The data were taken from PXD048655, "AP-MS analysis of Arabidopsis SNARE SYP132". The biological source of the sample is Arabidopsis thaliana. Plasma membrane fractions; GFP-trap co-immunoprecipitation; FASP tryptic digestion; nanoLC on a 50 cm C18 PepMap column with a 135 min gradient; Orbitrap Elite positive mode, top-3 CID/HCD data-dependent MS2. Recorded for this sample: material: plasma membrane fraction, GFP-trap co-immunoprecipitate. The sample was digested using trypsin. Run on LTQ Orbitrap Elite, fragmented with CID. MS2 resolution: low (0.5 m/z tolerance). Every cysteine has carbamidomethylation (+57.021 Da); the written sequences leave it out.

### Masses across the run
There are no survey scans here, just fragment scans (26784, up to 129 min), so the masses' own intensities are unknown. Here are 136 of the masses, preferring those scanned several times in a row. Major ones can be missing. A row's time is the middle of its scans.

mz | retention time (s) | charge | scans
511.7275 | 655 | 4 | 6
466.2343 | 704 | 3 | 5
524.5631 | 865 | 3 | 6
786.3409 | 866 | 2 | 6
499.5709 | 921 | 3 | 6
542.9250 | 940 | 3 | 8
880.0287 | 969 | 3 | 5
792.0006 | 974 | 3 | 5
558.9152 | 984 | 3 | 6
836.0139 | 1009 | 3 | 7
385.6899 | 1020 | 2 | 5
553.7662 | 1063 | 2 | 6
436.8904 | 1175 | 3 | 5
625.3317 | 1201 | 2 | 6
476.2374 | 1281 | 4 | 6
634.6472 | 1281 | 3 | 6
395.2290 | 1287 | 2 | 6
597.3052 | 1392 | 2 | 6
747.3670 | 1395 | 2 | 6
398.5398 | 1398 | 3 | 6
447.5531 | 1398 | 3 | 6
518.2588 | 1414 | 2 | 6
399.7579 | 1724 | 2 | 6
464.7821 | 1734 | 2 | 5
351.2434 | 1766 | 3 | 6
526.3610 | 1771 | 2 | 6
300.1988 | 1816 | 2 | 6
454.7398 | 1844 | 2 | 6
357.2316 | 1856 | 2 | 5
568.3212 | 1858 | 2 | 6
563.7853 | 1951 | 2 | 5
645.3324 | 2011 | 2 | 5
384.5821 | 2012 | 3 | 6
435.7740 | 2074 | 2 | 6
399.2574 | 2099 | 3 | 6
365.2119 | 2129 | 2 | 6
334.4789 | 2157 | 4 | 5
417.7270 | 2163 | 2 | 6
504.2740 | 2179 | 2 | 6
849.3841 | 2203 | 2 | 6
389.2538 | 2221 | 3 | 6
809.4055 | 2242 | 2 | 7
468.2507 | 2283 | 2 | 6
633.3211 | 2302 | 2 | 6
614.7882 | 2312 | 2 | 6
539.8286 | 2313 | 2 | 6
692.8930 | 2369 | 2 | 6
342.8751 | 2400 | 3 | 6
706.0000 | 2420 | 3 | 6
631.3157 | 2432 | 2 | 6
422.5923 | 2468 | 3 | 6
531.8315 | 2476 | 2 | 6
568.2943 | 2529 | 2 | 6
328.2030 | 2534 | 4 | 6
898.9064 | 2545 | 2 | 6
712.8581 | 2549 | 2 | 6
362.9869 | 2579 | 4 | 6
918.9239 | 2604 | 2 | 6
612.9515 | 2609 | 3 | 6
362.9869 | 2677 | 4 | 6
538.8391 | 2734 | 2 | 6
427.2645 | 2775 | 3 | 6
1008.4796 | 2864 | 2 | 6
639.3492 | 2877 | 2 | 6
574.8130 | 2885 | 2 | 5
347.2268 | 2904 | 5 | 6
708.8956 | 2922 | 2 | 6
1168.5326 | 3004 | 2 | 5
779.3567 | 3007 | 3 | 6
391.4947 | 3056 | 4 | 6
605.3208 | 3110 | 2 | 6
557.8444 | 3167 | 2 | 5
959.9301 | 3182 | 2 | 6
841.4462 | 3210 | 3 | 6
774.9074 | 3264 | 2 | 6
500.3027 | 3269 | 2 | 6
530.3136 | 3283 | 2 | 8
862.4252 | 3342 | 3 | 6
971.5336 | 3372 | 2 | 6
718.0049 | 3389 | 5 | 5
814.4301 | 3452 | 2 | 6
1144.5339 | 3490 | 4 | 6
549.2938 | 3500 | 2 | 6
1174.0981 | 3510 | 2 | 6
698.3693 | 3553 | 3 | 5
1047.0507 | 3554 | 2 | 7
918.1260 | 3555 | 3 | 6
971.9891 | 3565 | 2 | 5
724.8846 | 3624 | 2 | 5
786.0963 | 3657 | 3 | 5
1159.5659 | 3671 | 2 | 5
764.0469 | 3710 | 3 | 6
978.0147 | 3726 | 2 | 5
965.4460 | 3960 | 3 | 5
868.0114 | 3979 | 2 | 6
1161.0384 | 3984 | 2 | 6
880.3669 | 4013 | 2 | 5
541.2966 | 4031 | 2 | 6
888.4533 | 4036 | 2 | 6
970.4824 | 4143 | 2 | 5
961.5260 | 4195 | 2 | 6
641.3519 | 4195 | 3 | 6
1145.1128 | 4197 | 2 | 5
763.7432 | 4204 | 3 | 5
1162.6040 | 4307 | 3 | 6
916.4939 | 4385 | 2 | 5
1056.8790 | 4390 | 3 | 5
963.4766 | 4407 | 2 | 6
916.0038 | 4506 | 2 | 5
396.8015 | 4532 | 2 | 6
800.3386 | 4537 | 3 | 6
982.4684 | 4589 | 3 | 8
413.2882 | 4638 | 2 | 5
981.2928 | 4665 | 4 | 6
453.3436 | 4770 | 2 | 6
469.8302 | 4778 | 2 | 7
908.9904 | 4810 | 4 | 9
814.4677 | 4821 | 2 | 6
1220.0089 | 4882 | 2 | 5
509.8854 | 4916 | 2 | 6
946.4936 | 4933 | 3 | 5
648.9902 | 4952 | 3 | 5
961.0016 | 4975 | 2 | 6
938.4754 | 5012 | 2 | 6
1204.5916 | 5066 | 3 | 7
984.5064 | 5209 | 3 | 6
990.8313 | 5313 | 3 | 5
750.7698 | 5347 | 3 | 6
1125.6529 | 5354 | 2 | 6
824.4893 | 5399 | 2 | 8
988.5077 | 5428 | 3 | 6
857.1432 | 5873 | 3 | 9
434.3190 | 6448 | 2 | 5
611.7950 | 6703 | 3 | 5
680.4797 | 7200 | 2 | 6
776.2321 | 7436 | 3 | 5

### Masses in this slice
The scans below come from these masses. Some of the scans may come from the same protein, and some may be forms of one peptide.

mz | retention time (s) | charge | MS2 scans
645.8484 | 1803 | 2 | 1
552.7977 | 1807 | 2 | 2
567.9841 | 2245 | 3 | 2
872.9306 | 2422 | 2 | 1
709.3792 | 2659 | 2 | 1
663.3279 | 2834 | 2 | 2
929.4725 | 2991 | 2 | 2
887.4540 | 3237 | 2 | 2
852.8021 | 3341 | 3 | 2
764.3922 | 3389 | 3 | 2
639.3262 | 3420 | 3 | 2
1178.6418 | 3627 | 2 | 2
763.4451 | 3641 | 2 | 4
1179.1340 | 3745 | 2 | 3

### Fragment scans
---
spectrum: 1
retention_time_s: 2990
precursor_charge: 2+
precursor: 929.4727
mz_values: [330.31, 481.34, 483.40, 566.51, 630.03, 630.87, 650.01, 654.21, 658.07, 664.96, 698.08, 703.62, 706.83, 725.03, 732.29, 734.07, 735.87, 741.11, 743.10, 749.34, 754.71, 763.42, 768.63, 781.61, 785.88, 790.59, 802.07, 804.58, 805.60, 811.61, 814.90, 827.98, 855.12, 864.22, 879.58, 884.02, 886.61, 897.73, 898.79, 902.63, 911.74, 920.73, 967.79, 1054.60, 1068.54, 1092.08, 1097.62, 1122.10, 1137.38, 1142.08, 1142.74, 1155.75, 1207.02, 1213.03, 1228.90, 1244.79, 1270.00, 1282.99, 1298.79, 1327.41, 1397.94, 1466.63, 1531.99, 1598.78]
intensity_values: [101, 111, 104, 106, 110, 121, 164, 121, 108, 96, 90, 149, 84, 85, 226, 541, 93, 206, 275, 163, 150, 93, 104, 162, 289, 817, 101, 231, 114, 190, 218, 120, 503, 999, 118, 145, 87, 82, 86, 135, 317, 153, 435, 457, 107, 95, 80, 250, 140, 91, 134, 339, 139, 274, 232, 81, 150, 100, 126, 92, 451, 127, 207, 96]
Hits:
1. VGVAGVM[Oxidation]SHISTGGGASLEL [99%]
Source protein: Phosphoglycerate kinase 1, chloroplastic (PGK1, Q9LD57) (or a close relative)
Fragment annotation: 483.40 b6 | 703.62 y8 | 802.07 y17^2 | 804.58 y9 | 805.60 y9 M+1 | 864.22 b19^2 | 920.73 parent-H2O^2 | 967.79 b10 | 1054.60 b11 | 1155.75 b12 | 1213.03 b13 | 1228.90 y13 | 1270.00 b14 | 1397.94 b16 | 1531.99 y16

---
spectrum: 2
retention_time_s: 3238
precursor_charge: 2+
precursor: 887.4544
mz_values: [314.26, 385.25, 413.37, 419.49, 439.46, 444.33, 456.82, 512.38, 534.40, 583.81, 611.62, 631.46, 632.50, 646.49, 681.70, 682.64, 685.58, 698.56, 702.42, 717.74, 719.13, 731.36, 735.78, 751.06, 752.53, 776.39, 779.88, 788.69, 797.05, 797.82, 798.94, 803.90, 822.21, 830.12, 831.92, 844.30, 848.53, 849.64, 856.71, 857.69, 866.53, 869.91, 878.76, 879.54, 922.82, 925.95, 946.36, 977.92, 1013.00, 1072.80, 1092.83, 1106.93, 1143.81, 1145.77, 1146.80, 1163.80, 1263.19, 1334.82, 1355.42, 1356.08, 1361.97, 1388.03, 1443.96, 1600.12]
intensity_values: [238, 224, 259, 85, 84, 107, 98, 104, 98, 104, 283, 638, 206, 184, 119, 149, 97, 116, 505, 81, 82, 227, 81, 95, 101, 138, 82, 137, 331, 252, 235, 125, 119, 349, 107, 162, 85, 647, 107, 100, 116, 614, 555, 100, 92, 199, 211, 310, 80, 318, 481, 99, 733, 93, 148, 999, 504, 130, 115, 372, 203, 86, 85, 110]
Hits:
1. PTDVVVADKFAPDANSK [99%]
Source protein: Phosphoglycerate kinase 1, chloroplastic (PGK1, Q9LD57)
Fragment annotation: 314.26 b3 | 413.37 b4 | 419.49 y4 | 512.38 b5 | 534.40 y5 | 611.62 b6 | 631.46 y6 | 632.50 y6 M+1 | 681.70 y13^2 | 682.64 b7 | 685.58 y7-NH3 | 702.42 y7 | 731.36 y14^2 | 788.69 y15^2 | 849.64 y8 | 878.76 parent-H2O^2 | 977.92 y9 | 1072.80 b10 | 1092.83 y10 | 1143.81 b11 | 1145.77 y11-H2O | 1146.80 y11-NH3 | 1163.80 y11 | 1356.08 b13 | 1361.97 y13 | 1443.96 y14-NH3

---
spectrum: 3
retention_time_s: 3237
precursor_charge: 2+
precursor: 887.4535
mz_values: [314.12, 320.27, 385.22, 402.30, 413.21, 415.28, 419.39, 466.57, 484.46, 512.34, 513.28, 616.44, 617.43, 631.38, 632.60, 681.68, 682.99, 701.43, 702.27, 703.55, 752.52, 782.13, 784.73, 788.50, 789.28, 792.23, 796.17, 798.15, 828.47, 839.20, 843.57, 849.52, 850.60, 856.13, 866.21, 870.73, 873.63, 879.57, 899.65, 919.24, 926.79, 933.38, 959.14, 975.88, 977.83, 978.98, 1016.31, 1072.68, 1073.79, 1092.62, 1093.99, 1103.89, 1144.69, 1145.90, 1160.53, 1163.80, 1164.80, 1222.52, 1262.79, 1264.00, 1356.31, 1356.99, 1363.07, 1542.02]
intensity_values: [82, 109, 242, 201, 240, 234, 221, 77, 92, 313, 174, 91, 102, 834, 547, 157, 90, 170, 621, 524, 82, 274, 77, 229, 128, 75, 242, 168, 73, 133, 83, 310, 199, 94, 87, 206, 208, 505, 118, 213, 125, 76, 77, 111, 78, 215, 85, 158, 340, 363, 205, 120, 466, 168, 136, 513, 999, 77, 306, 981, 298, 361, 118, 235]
Same precursor as scan 2 and at about the same time. Recurring here: that scan's y6, y7, y8, y9, y10, y11, y13^2 and y15^2.
Hits:
1. PTDVVVADKFAPDANSK [99%]
Source protein: Phosphoglycerate kinase 1, chloroplastic (PGK1, Q9LD57)
Fragment annotation: 314.12 b3 | 385.22 a4 | 402.30 y4-NH3 | 413.21 b4 | 419.39 y4 | 484.46 a5 | 512.34 b5 | 631.38 y6 | 681.68 y13^2 | 702.27 y7 | 788.50 y15^2 | 839.20 y16^2 | 849.52 y8 | 850.60 y8 M+1 | 977.83 y9 | 1072.68 b10 | 1092.62 y10 | 1163.80 y11 | 1222.52 b12-H2O | 1262.79 y12

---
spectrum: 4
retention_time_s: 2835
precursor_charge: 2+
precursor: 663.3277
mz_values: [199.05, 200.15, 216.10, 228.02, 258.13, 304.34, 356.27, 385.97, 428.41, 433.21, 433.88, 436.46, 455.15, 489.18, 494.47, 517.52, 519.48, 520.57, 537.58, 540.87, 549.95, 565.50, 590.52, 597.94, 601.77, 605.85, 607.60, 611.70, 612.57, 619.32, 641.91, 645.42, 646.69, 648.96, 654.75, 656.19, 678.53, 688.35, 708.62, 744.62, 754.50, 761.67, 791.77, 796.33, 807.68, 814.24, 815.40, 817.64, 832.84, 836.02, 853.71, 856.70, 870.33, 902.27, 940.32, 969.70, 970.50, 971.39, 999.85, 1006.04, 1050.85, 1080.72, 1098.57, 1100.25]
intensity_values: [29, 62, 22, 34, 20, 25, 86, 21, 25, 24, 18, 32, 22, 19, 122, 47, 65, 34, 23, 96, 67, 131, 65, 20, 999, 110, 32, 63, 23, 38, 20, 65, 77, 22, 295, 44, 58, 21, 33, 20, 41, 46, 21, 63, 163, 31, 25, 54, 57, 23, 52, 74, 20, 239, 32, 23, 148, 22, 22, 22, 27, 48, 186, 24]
Hits:
1. NIQYELAW[Trp->Kynurenin]ER [90%]
Source protein: Small ribosomal subunit protein bS1c (RPS1, Q93VC7)
Fragment annotation: 304.34 y2 | 356.27 b3 | 494.47 y3 | 519.48 b4 | 540.87 y8-H2O^2 | 565.50 y4 | 654.75 parent-H2O^2 | 678.53 y5 | 744.62 b6-NH3 | 761.67 b6 | 807.68 y6 | 970.50 y7 | 971.39 y7 M+1 | 1080.72 y8-H2O | 1098.57 y8

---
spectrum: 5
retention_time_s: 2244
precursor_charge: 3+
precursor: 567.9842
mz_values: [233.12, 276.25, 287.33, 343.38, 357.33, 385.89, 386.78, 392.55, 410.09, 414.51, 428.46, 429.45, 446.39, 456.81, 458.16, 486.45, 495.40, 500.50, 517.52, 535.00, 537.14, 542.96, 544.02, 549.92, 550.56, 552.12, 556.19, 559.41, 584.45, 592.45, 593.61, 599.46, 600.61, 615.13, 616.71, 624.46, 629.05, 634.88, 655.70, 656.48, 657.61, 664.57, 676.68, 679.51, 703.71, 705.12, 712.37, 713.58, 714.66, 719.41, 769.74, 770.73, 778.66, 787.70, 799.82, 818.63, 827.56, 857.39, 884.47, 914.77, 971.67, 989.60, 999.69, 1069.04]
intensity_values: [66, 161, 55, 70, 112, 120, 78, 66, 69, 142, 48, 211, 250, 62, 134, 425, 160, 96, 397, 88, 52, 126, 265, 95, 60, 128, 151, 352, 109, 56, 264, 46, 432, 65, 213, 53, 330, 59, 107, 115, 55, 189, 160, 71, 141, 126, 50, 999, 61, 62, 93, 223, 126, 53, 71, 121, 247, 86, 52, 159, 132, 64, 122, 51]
Hits:
1. KGVTTIIGGGDSVAAVEK [99%]
Source protein: Phosphoglycerate kinase 1, chloroplastic (PGK1, Q9LD57) (or a close relative)
Fragment annotation: 276.25 y2 | 357.33 y3-H2O or b7^2 | 385.89 b8^2 | 410.09 y8^2 | 414.51 b9^2 | 428.46 y4-H2O | 429.45 y4-NH3 or y9-H2O^2 | 446.39 y4 | 458.16 y10-H2O^2 | 486.45 y11-H2O^2 | 495.40 y11^2 | 500.50 b11^2 or y5-NH3 | 517.52 y5 | 535.00 b12-H2O^2 | 544.02 b12^2 | 552.12 y12^2 | 593.61 b13^2 | 600.61 b6 | 616.71 y6 | 629.05 b14^2 | 655.70 b15-H2O^2 | 664.57 b15^2 | 703.71 y7 | 705.12 b16-H2O^2 | 713.58 b7 | 714.66 b7 M+1 | 769.74 b17-H2O^2 | 770.73 b8 | 778.66 b17^2 or y17-H2O^2 | 787.70 y17^2 | 818.63 y8 | 827.56 b9 | 989.60 y11 | 999.69 b11

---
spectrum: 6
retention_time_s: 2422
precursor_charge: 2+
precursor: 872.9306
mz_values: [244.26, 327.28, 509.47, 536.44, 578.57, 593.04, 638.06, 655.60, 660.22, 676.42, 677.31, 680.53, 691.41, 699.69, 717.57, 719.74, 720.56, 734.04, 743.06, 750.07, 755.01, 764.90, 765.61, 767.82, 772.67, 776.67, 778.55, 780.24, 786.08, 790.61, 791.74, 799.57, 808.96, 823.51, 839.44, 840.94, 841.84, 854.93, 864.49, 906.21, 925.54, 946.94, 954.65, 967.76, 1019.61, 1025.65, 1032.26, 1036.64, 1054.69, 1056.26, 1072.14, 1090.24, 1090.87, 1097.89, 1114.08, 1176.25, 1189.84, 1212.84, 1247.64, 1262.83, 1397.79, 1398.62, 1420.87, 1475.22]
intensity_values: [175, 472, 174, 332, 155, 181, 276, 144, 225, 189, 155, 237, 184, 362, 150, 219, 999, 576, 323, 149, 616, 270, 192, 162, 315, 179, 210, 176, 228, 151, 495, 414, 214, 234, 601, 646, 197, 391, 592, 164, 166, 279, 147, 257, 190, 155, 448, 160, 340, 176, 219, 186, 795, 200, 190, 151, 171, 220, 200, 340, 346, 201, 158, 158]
Relative to scan 1, this peptide measures about 113.08 Da lighter. Recurring here: that scan's b10, b11, b13 and b16. Shifted by that mass: that scan's y9 to 691.41 (y8 here).
Hits:
1. VGVAGVM[Oxidation]SHISTGGGASLE [99%]
Source protein: Phosphoglycerate kinase 1, chloroplastic (PGK1, Q9LD57) (or a close relative)
Fragment annotation: 244.26 y2-NH3 | 327.28 b4 | 578.57 b12^2 | 691.41 y8 | 699.69 b16^2 | 717.57 b8 | 743.06 b17^2 | 778.55 y9 | 799.57 b18^2 | 823.51 y18^2 | 967.76 b10 | 1036.64 b11-H2O | 1054.69 b11 | 1212.84 b13 | 1262.83 y13 | 1397.79 b16 | 1398.62 b16 M+1

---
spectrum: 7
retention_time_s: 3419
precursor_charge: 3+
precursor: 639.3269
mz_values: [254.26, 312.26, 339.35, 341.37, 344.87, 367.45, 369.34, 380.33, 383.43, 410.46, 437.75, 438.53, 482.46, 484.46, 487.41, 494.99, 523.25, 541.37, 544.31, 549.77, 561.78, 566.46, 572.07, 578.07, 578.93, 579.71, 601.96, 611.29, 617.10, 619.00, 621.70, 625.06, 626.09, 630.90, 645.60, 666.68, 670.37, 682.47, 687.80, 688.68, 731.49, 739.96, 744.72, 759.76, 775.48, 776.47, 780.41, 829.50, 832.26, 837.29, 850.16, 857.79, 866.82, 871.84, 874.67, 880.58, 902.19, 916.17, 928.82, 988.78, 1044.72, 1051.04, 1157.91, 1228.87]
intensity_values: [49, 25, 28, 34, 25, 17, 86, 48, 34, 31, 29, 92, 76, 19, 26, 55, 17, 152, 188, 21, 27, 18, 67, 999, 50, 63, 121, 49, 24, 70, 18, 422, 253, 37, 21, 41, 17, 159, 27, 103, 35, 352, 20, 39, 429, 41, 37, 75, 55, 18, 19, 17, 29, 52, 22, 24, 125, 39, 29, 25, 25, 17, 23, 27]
Hits:
1. LAS[Dehydrated]LADLYVNDAFGTAHR [90%]
Source protein: Phosphoglycerate kinase 1, chloroplastic (PGK1, Q9LD57) (or a close relative)
Fragment annotation: 254.26 b3 | 312.26 y2 | 339.35 a4 | 344.87 y6^2 | 380.33 y7^2 | 383.43 y3 | 494.99 y9^2 | 541.37 y5 | 544.31 y10^2 | 578.07 y16^3 | 601.96 y17^3 | 682.47 y12^2 | 688.68 b13^2 | 739.96 y13^2 | 775.48 y14^2 | 829.50 b8 | 902.19 y17^2

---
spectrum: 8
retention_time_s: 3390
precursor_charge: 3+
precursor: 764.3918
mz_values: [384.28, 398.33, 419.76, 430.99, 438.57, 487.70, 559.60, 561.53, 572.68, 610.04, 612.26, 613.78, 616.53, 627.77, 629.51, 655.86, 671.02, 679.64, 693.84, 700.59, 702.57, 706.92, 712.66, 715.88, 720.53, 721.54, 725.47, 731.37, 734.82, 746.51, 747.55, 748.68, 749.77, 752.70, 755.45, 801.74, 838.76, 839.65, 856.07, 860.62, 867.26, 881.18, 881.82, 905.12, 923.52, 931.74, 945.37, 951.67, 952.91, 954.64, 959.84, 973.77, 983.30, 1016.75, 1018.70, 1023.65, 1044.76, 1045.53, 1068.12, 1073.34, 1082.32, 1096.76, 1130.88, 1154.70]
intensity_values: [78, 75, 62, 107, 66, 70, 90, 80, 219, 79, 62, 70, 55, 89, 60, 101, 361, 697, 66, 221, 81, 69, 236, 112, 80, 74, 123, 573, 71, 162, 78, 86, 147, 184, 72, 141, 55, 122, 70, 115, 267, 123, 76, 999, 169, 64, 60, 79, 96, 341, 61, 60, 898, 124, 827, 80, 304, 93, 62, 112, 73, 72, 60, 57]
Hits: none found

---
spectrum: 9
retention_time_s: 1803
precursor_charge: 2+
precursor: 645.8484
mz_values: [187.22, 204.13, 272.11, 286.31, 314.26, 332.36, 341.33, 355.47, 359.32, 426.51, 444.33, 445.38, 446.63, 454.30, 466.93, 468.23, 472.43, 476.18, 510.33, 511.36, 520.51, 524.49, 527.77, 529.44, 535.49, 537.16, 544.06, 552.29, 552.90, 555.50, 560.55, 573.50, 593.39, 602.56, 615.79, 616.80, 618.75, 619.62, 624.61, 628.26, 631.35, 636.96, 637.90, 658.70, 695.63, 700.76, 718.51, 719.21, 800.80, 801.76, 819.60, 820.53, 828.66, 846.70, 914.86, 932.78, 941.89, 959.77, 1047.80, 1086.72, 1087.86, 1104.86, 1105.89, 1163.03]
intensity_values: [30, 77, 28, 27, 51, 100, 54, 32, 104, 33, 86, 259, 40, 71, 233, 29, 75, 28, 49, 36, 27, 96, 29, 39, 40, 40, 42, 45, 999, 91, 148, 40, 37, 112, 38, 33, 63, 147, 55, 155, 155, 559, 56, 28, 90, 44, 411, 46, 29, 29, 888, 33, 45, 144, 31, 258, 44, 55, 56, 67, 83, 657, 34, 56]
Hits:
1. SVGDLTSADLKGK [99%]
Source protein: Phosphoglycerate kinase 1, chloroplastic (PGK1, Q9LD57)
Fragment annotation: 204.13 y2 | 332.36 y3 | 341.33 b4-H2O | 359.32 b4 | 444.33 a5 | 445.38 y4 | 454.30 b5-H2O | 466.93 y9^2 | 472.43 b5 | 524.49 y10^2 | 552.90 y11^2 | 555.50 b6-H2O | 560.55 y5 | 573.50 b6 | 602.56 y12^2 | 631.35 y6 | 636.96 parent-H2O^2 | 718.51 y7 | 819.60 y8 | 820.53 y8 M+1 | 828.66 b9-H2O | 846.70 b9 | 932.78 y9 | 959.77 b10 | 1047.80 y10 | 1086.72 y11-H2O | 1087.86 b11 | 1104.86 y11 | 1105.89 y11 M+1

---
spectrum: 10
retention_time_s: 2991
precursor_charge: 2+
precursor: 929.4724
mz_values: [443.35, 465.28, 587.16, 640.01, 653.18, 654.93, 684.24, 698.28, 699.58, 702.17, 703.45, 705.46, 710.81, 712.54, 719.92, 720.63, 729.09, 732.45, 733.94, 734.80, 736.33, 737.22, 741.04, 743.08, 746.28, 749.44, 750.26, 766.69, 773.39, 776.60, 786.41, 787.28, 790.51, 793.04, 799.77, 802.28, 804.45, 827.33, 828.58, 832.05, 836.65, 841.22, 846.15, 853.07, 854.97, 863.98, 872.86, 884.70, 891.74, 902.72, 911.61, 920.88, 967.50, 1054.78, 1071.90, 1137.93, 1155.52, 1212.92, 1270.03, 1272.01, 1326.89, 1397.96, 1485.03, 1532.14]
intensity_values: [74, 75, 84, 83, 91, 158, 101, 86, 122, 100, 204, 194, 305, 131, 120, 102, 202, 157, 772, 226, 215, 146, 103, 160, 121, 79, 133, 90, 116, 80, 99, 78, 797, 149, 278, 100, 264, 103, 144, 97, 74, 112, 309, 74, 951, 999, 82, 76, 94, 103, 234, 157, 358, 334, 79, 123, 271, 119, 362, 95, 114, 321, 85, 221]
The same precursor as scan 1 and at about the same time. Shared peaks include that scan's b13, b14, b16, b19^2, y8, y9, y16 and y17^2.
Hits:
1. VGVAGVM[Oxidation]SHISTGGGASLEL [98%]
Source protein: Phosphoglycerate kinase 1, chloroplastic (PGK1, Q9LD57) (or a close relative)
Fragment annotation: 443.35 y4-H2O | 465.28 b6-H2O | 699.58 b8-H2O or b16^2 | 703.45 y8 | 766.69 y16^2 | 799.77 b18^2 | 802.28 y17^2 | 804.45 y9 | 836.65 b9-H2O | 863.98 b19^2 | 891.74 y10 | 920.88 parent-H2O^2 | 967.50 b10 | 1054.78 b11 | 1212.92 b13 | 1270.03 b14 | 1326.89 b15 | 1397.96 b16 | 1485.03 b17 | 1532.14 y16

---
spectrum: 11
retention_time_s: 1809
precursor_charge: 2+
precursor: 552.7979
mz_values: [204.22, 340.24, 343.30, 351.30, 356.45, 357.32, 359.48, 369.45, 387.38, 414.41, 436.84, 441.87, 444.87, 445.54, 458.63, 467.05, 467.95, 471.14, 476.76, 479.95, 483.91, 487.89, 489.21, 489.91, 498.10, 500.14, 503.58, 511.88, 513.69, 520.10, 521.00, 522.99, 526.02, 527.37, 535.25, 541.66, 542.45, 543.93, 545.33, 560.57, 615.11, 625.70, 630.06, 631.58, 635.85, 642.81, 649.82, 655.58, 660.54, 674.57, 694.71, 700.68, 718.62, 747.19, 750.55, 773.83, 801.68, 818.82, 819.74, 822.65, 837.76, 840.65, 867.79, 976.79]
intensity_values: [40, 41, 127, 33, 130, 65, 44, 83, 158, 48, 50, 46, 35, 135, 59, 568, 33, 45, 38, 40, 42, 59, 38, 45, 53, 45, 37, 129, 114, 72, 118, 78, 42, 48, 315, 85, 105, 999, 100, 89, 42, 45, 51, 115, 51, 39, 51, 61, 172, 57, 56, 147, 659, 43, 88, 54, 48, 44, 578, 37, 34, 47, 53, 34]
Against scan 9, the neutral mass is about 186.10 Da lighter. The peaks in common include that scan's y4, y5, y6, y7, y8 and y9^2. Moved by the same mass: that scan's b6 to 387.38 (b4 here), b9 to 660.54 (b7 here).
Hits:
1. GDLTSADLKGK [99%]
Source protein: Phosphoglycerate kinase 1, chloroplastic (PGK1, Q9LD57)
Fragment annotation: 359.48 a4 | 369.45 b4-H2O | 387.38 b4 | 445.54 y4 | 467.05 y9^2 | 527.37 b6-H2O | 542.45 y5-H2O | 543.93 parent-H2O^2 | 545.33 b6 | 560.57 y5 | 631.58 y6 | 660.54 b7 | 700.68 y7-H2O | 718.62 y7 | 801.68 y8-H2O | 819.74 y8

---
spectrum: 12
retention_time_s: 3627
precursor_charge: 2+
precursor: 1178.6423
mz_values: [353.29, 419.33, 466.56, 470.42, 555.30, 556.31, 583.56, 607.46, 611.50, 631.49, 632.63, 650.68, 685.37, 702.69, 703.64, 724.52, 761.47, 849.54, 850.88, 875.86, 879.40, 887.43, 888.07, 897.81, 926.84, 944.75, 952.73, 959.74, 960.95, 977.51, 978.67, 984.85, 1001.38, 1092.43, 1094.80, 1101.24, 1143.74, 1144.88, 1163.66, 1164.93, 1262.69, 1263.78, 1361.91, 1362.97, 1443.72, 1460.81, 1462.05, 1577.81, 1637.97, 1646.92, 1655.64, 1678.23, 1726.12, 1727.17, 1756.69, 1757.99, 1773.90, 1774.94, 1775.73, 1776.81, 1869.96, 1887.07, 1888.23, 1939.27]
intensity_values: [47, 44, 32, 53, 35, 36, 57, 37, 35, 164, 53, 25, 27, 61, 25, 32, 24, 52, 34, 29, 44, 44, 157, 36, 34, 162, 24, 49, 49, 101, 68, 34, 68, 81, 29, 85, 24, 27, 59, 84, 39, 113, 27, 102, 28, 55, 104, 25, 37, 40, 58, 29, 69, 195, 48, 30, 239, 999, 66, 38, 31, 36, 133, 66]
Against scan 2, this peptide measures about 582.38 Da heavier. Shared peaks include that scan's y4, y6, y8, y9, y10 and y11. Moved by the same mass: scan 2's b5 to 1094.80 (b11 here), b11 to 1726.12 (b17 here).
Hits:
1. GVSLLLPTDVVVADKFAPDANSK [99%]
Source protein: Phosphoglycerate kinase 1, chloroplastic (PGK1, Q9LD57)
Fragment annotation: 419.33 y4 | 470.42 b5 | 583.56 b6 | 631.49 y6 | 632.63 y6 M+1 | 685.37 y7-NH3 | 849.54 y8 | 959.74 y9-H2O | 977.51 y9 | 978.67 y9 M+1 | 1092.43 y10 | 1094.80 b11 | 1163.66 y11 | 1262.69 y12 | 1443.72 y14-NH3 | 1460.81 y14 | 1637.97 b16-NH3 | 1726.12 b17 | 1773.90 y17 | 1869.96 y18-NH3 | 1887.07 y18

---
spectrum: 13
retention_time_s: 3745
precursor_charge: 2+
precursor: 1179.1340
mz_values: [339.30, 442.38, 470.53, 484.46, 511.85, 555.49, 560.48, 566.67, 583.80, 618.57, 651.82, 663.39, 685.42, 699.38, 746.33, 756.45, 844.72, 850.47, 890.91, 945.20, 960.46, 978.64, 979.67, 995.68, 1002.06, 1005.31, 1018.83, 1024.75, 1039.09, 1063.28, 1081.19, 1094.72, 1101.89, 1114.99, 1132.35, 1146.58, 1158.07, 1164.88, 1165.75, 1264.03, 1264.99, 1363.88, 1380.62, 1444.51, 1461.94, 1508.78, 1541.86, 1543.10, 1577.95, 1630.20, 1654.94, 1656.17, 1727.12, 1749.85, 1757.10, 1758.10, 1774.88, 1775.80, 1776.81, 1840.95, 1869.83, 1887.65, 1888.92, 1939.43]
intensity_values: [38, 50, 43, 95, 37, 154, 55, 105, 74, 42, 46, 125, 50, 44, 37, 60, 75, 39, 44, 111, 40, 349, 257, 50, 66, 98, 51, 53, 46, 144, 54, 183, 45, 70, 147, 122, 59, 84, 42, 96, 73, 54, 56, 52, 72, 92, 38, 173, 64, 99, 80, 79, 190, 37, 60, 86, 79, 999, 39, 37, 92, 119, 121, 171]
Hits:
1. GVSLLLPTDVVVADKFAPDAN[Deamidated]SK [35%]
2. another sequence or form [65%]
Source protein: Phosphoglycerate kinase 1, chloroplastic (PGK1, Q9LD57), if the peptide is right
Fragment annotation: 339.30 b4-H2O | 442.38 a5 | 470.53 b5 | 555.49 a6 | 685.42 y7-H2O | 850.47 y8 | 978.64 y9 | 979.67 y9 M+1 | 995.68 b10 | 1005.31 b20^2 | 1094.72 b11 | 1146.58 y11-H2O | 1164.88 y11 | 1165.75 y11 M+1 | 1461.94 y14 | 1654.94 b16 | 1757.10 y17-H2O | 1758.10 y17-NH3 | 1774.88 y17

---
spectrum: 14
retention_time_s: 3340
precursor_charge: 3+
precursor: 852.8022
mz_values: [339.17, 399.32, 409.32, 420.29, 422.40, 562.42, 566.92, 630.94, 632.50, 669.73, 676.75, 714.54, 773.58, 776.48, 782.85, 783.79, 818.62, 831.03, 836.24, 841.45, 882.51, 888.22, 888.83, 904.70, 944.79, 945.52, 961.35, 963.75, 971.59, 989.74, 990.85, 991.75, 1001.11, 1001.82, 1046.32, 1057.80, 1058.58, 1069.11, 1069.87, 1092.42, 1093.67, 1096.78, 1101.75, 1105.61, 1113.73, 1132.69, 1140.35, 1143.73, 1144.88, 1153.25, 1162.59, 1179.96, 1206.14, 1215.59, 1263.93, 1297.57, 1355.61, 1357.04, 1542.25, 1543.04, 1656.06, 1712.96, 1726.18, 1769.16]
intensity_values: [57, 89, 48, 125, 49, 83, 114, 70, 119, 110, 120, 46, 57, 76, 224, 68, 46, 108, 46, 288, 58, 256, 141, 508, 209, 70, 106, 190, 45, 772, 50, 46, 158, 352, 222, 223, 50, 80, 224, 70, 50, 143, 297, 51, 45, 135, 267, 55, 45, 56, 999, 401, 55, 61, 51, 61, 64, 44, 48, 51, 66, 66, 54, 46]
Hits:
1. AKGVSLLLPTDVVVADKFAPDAN[Deamidated]SK [75%]
2. another sequence or form [25%]
Source protein: Phosphoglycerate kinase 1, chloroplastic (PGK1, Q9LD57), if the peptide is right
Fragment annotation: 420.29 y4 | 632.50 y6 | 669.73 b7 | 782.85 b8 | 783.79 b8 M+1 | 888.22 y17^2 | 944.79 y18^2 | 1001.11 y19^2 | 1057.80 y20^2 | 1069.11 b21^2 | 1092.42 y21-H2O^2 | 1162.59 b23^2 | 1206.14 b24^2 | 1263.93 y12

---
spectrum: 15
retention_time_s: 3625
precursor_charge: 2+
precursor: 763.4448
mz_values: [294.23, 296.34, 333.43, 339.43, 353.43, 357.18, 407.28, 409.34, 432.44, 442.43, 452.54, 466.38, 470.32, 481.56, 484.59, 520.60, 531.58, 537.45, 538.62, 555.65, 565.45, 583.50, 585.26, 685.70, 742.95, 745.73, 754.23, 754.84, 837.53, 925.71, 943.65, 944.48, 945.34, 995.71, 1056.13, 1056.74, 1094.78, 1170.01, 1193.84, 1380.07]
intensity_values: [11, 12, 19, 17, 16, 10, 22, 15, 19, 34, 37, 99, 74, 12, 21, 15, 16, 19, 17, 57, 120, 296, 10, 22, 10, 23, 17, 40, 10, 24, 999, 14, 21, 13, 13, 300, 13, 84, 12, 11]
Compared with scan 12, this peptide measures about 830.39 Da lighter. Shared peaks include scan 12's b5 and b6. Shifted by that mass: that scan's y12 to 432.44 (y4 here), y17 to 943.65 (y9 here), y18 to 1056.74 (y10 here).
Hits:
1. GVSLLLPTDVVVADK [99%]
Source protein: Phosphoglycerate kinase 1, chloroplastic (PGK1, Q9LD57)
Fragment annotation: 432.44 y4 | 442.43 a5 | 452.54 b5-H2O | 470.32 b5 | 555.65 a6 | 565.45 b6-H2O | 583.50 b6 | 685.70 y13^2 | 745.73 y7 | 754.84 parent-H2O^2 | 925.71 y9-H2O | 943.65 y9 | 944.48 y9 M+1 | 1056.74 y10 | 1170.01 y11

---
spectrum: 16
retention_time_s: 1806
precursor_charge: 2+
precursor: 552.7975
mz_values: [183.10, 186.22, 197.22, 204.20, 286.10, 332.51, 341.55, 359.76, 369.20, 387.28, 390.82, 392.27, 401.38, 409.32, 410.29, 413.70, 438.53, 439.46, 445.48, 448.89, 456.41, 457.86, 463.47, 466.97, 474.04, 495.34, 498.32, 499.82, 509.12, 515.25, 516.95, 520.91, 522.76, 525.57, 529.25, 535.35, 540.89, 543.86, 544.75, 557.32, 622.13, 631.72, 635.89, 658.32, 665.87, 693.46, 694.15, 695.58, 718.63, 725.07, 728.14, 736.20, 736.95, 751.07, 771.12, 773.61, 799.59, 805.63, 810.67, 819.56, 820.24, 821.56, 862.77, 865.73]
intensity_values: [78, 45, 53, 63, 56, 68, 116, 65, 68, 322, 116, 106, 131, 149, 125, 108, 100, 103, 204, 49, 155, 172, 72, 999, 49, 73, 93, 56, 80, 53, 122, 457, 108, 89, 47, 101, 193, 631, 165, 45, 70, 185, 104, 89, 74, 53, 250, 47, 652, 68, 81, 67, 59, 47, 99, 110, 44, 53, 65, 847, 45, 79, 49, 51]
The same precursor as scan 11 and at about the same time. Shared peaks include scan 11's b4, y4, y6, y7, y8 and y9^2.
Hits:
1. GDLTSADLKGK [99%]
Source protein: Phosphoglycerate kinase 1, chloroplastic (PGK1, Q9LD57)
Fragment annotation: 186.22 y2-H2O | 204.20 y2 | 332.51 y3 | 369.20 b4-H2O | 387.28 b4 | 445.48 y4 | 456.41 b5-H2O | 466.97 y9^2 | 543.86 parent-H2O^2 | 631.72 y6 | 718.63 y7 | 773.61 b8 | 819.56 y8

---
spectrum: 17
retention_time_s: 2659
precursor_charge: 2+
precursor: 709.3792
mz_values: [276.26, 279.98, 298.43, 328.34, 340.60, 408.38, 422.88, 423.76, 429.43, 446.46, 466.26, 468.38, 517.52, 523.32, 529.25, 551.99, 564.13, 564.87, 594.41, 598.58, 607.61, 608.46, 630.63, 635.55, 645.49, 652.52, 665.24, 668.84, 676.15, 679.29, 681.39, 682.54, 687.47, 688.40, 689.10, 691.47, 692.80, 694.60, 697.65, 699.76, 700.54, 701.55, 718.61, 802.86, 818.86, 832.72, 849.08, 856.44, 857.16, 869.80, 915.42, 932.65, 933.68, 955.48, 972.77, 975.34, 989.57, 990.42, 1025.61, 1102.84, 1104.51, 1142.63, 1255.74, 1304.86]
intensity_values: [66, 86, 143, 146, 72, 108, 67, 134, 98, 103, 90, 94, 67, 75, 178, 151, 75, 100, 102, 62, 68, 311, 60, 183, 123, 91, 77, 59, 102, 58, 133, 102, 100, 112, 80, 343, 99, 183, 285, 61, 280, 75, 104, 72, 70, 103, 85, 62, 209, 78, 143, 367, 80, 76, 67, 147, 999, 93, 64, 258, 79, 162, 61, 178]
Relative to scan 5, the neutral mass is about 284.19 Da lighter. Recurring here: scan 5's y2, y4, y5, y11 and y12^2. Shifted by that mass: that scan's b7 to 429.43 (b4 here).
Hits:
1. TTIIGGGDSVAAVEK [99%]
Source protein: Phosphoglycerate kinase 1, chloroplastic (PGK1, Q9LD57) (or a close relative)
Fragment annotation: 276.26 y2 | 298.43 b3-H2O | 429.43 b4 | 446.46 y4 | 468.38 b5-H2O | 517.52 y5 | 551.99 y12^2 | 598.58 y6-H2O | 608.46 y13^2 | 687.47 a8 | 697.65 b8-H2O | 700.54 parent-H2O^2 | 932.65 y10 | 933.68 y10 M+1 | 972.77 b11 | 989.57 y11 | 990.42 y11 M+1 | 1025.61 b12-H2O | 1102.84 y12 | 1142.63 b13

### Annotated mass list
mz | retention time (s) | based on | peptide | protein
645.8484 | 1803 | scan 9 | SVGDLTSADLKGK | PGK1
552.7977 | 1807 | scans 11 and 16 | GDLTSADLKGK | PGK1
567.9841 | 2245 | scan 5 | KGVTTIIGGGDSVAAVEK | PGK1 (or a close relative)
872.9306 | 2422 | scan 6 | VGVAGVM[Oxidation]SHISTGGGASLE | PGK1 (or a close relative)
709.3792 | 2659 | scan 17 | TTIIGGGDSVAAVEK | PGK1 (or a close relative)
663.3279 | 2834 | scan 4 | NIQYELAW[Trp->Kynurenin]ER | RPS1
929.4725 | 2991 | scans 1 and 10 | VGVAGVM[Oxidation]SHISTGGGASLEL | PGK1 (or a close relative)
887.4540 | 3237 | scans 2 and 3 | PTDVVVADKFAPDANSK | PGK1
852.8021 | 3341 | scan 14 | AKGVSLLLPTDVVVADKFAPDAN[Deamidated]SK (uncertain) | PGK1, if the peptide is right
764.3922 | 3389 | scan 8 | no label | -
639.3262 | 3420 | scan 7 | LAS[Dehydrated]LADLYVNDAFGTAHR | PGK1 (or a close relative)
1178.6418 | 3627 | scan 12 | GVSLLLPTDVVVADKFAPDANSK | PGK1
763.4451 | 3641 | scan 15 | GVSLLLPTDVVVADK | PGK1
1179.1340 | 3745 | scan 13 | GVSLLLPTDVVVADKFAPDAN[Deamidated]SK (only a guess) | PGK1, if the peptide is right

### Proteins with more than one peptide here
- Scans 1, 2, 3, 5, 6, 7, 9, 10, 11, 12, 15, 16 and 17: 10 peptides of Phosphoglycerate kinase 1, chloroplastic (PGK1, Q9LD57). These scans cover residues 81-93, 213-230, 337-359 and 424-461 of its 481 residues. 5 of the peptides could also come from a close relative. Scans 13 and 14 may belong here too.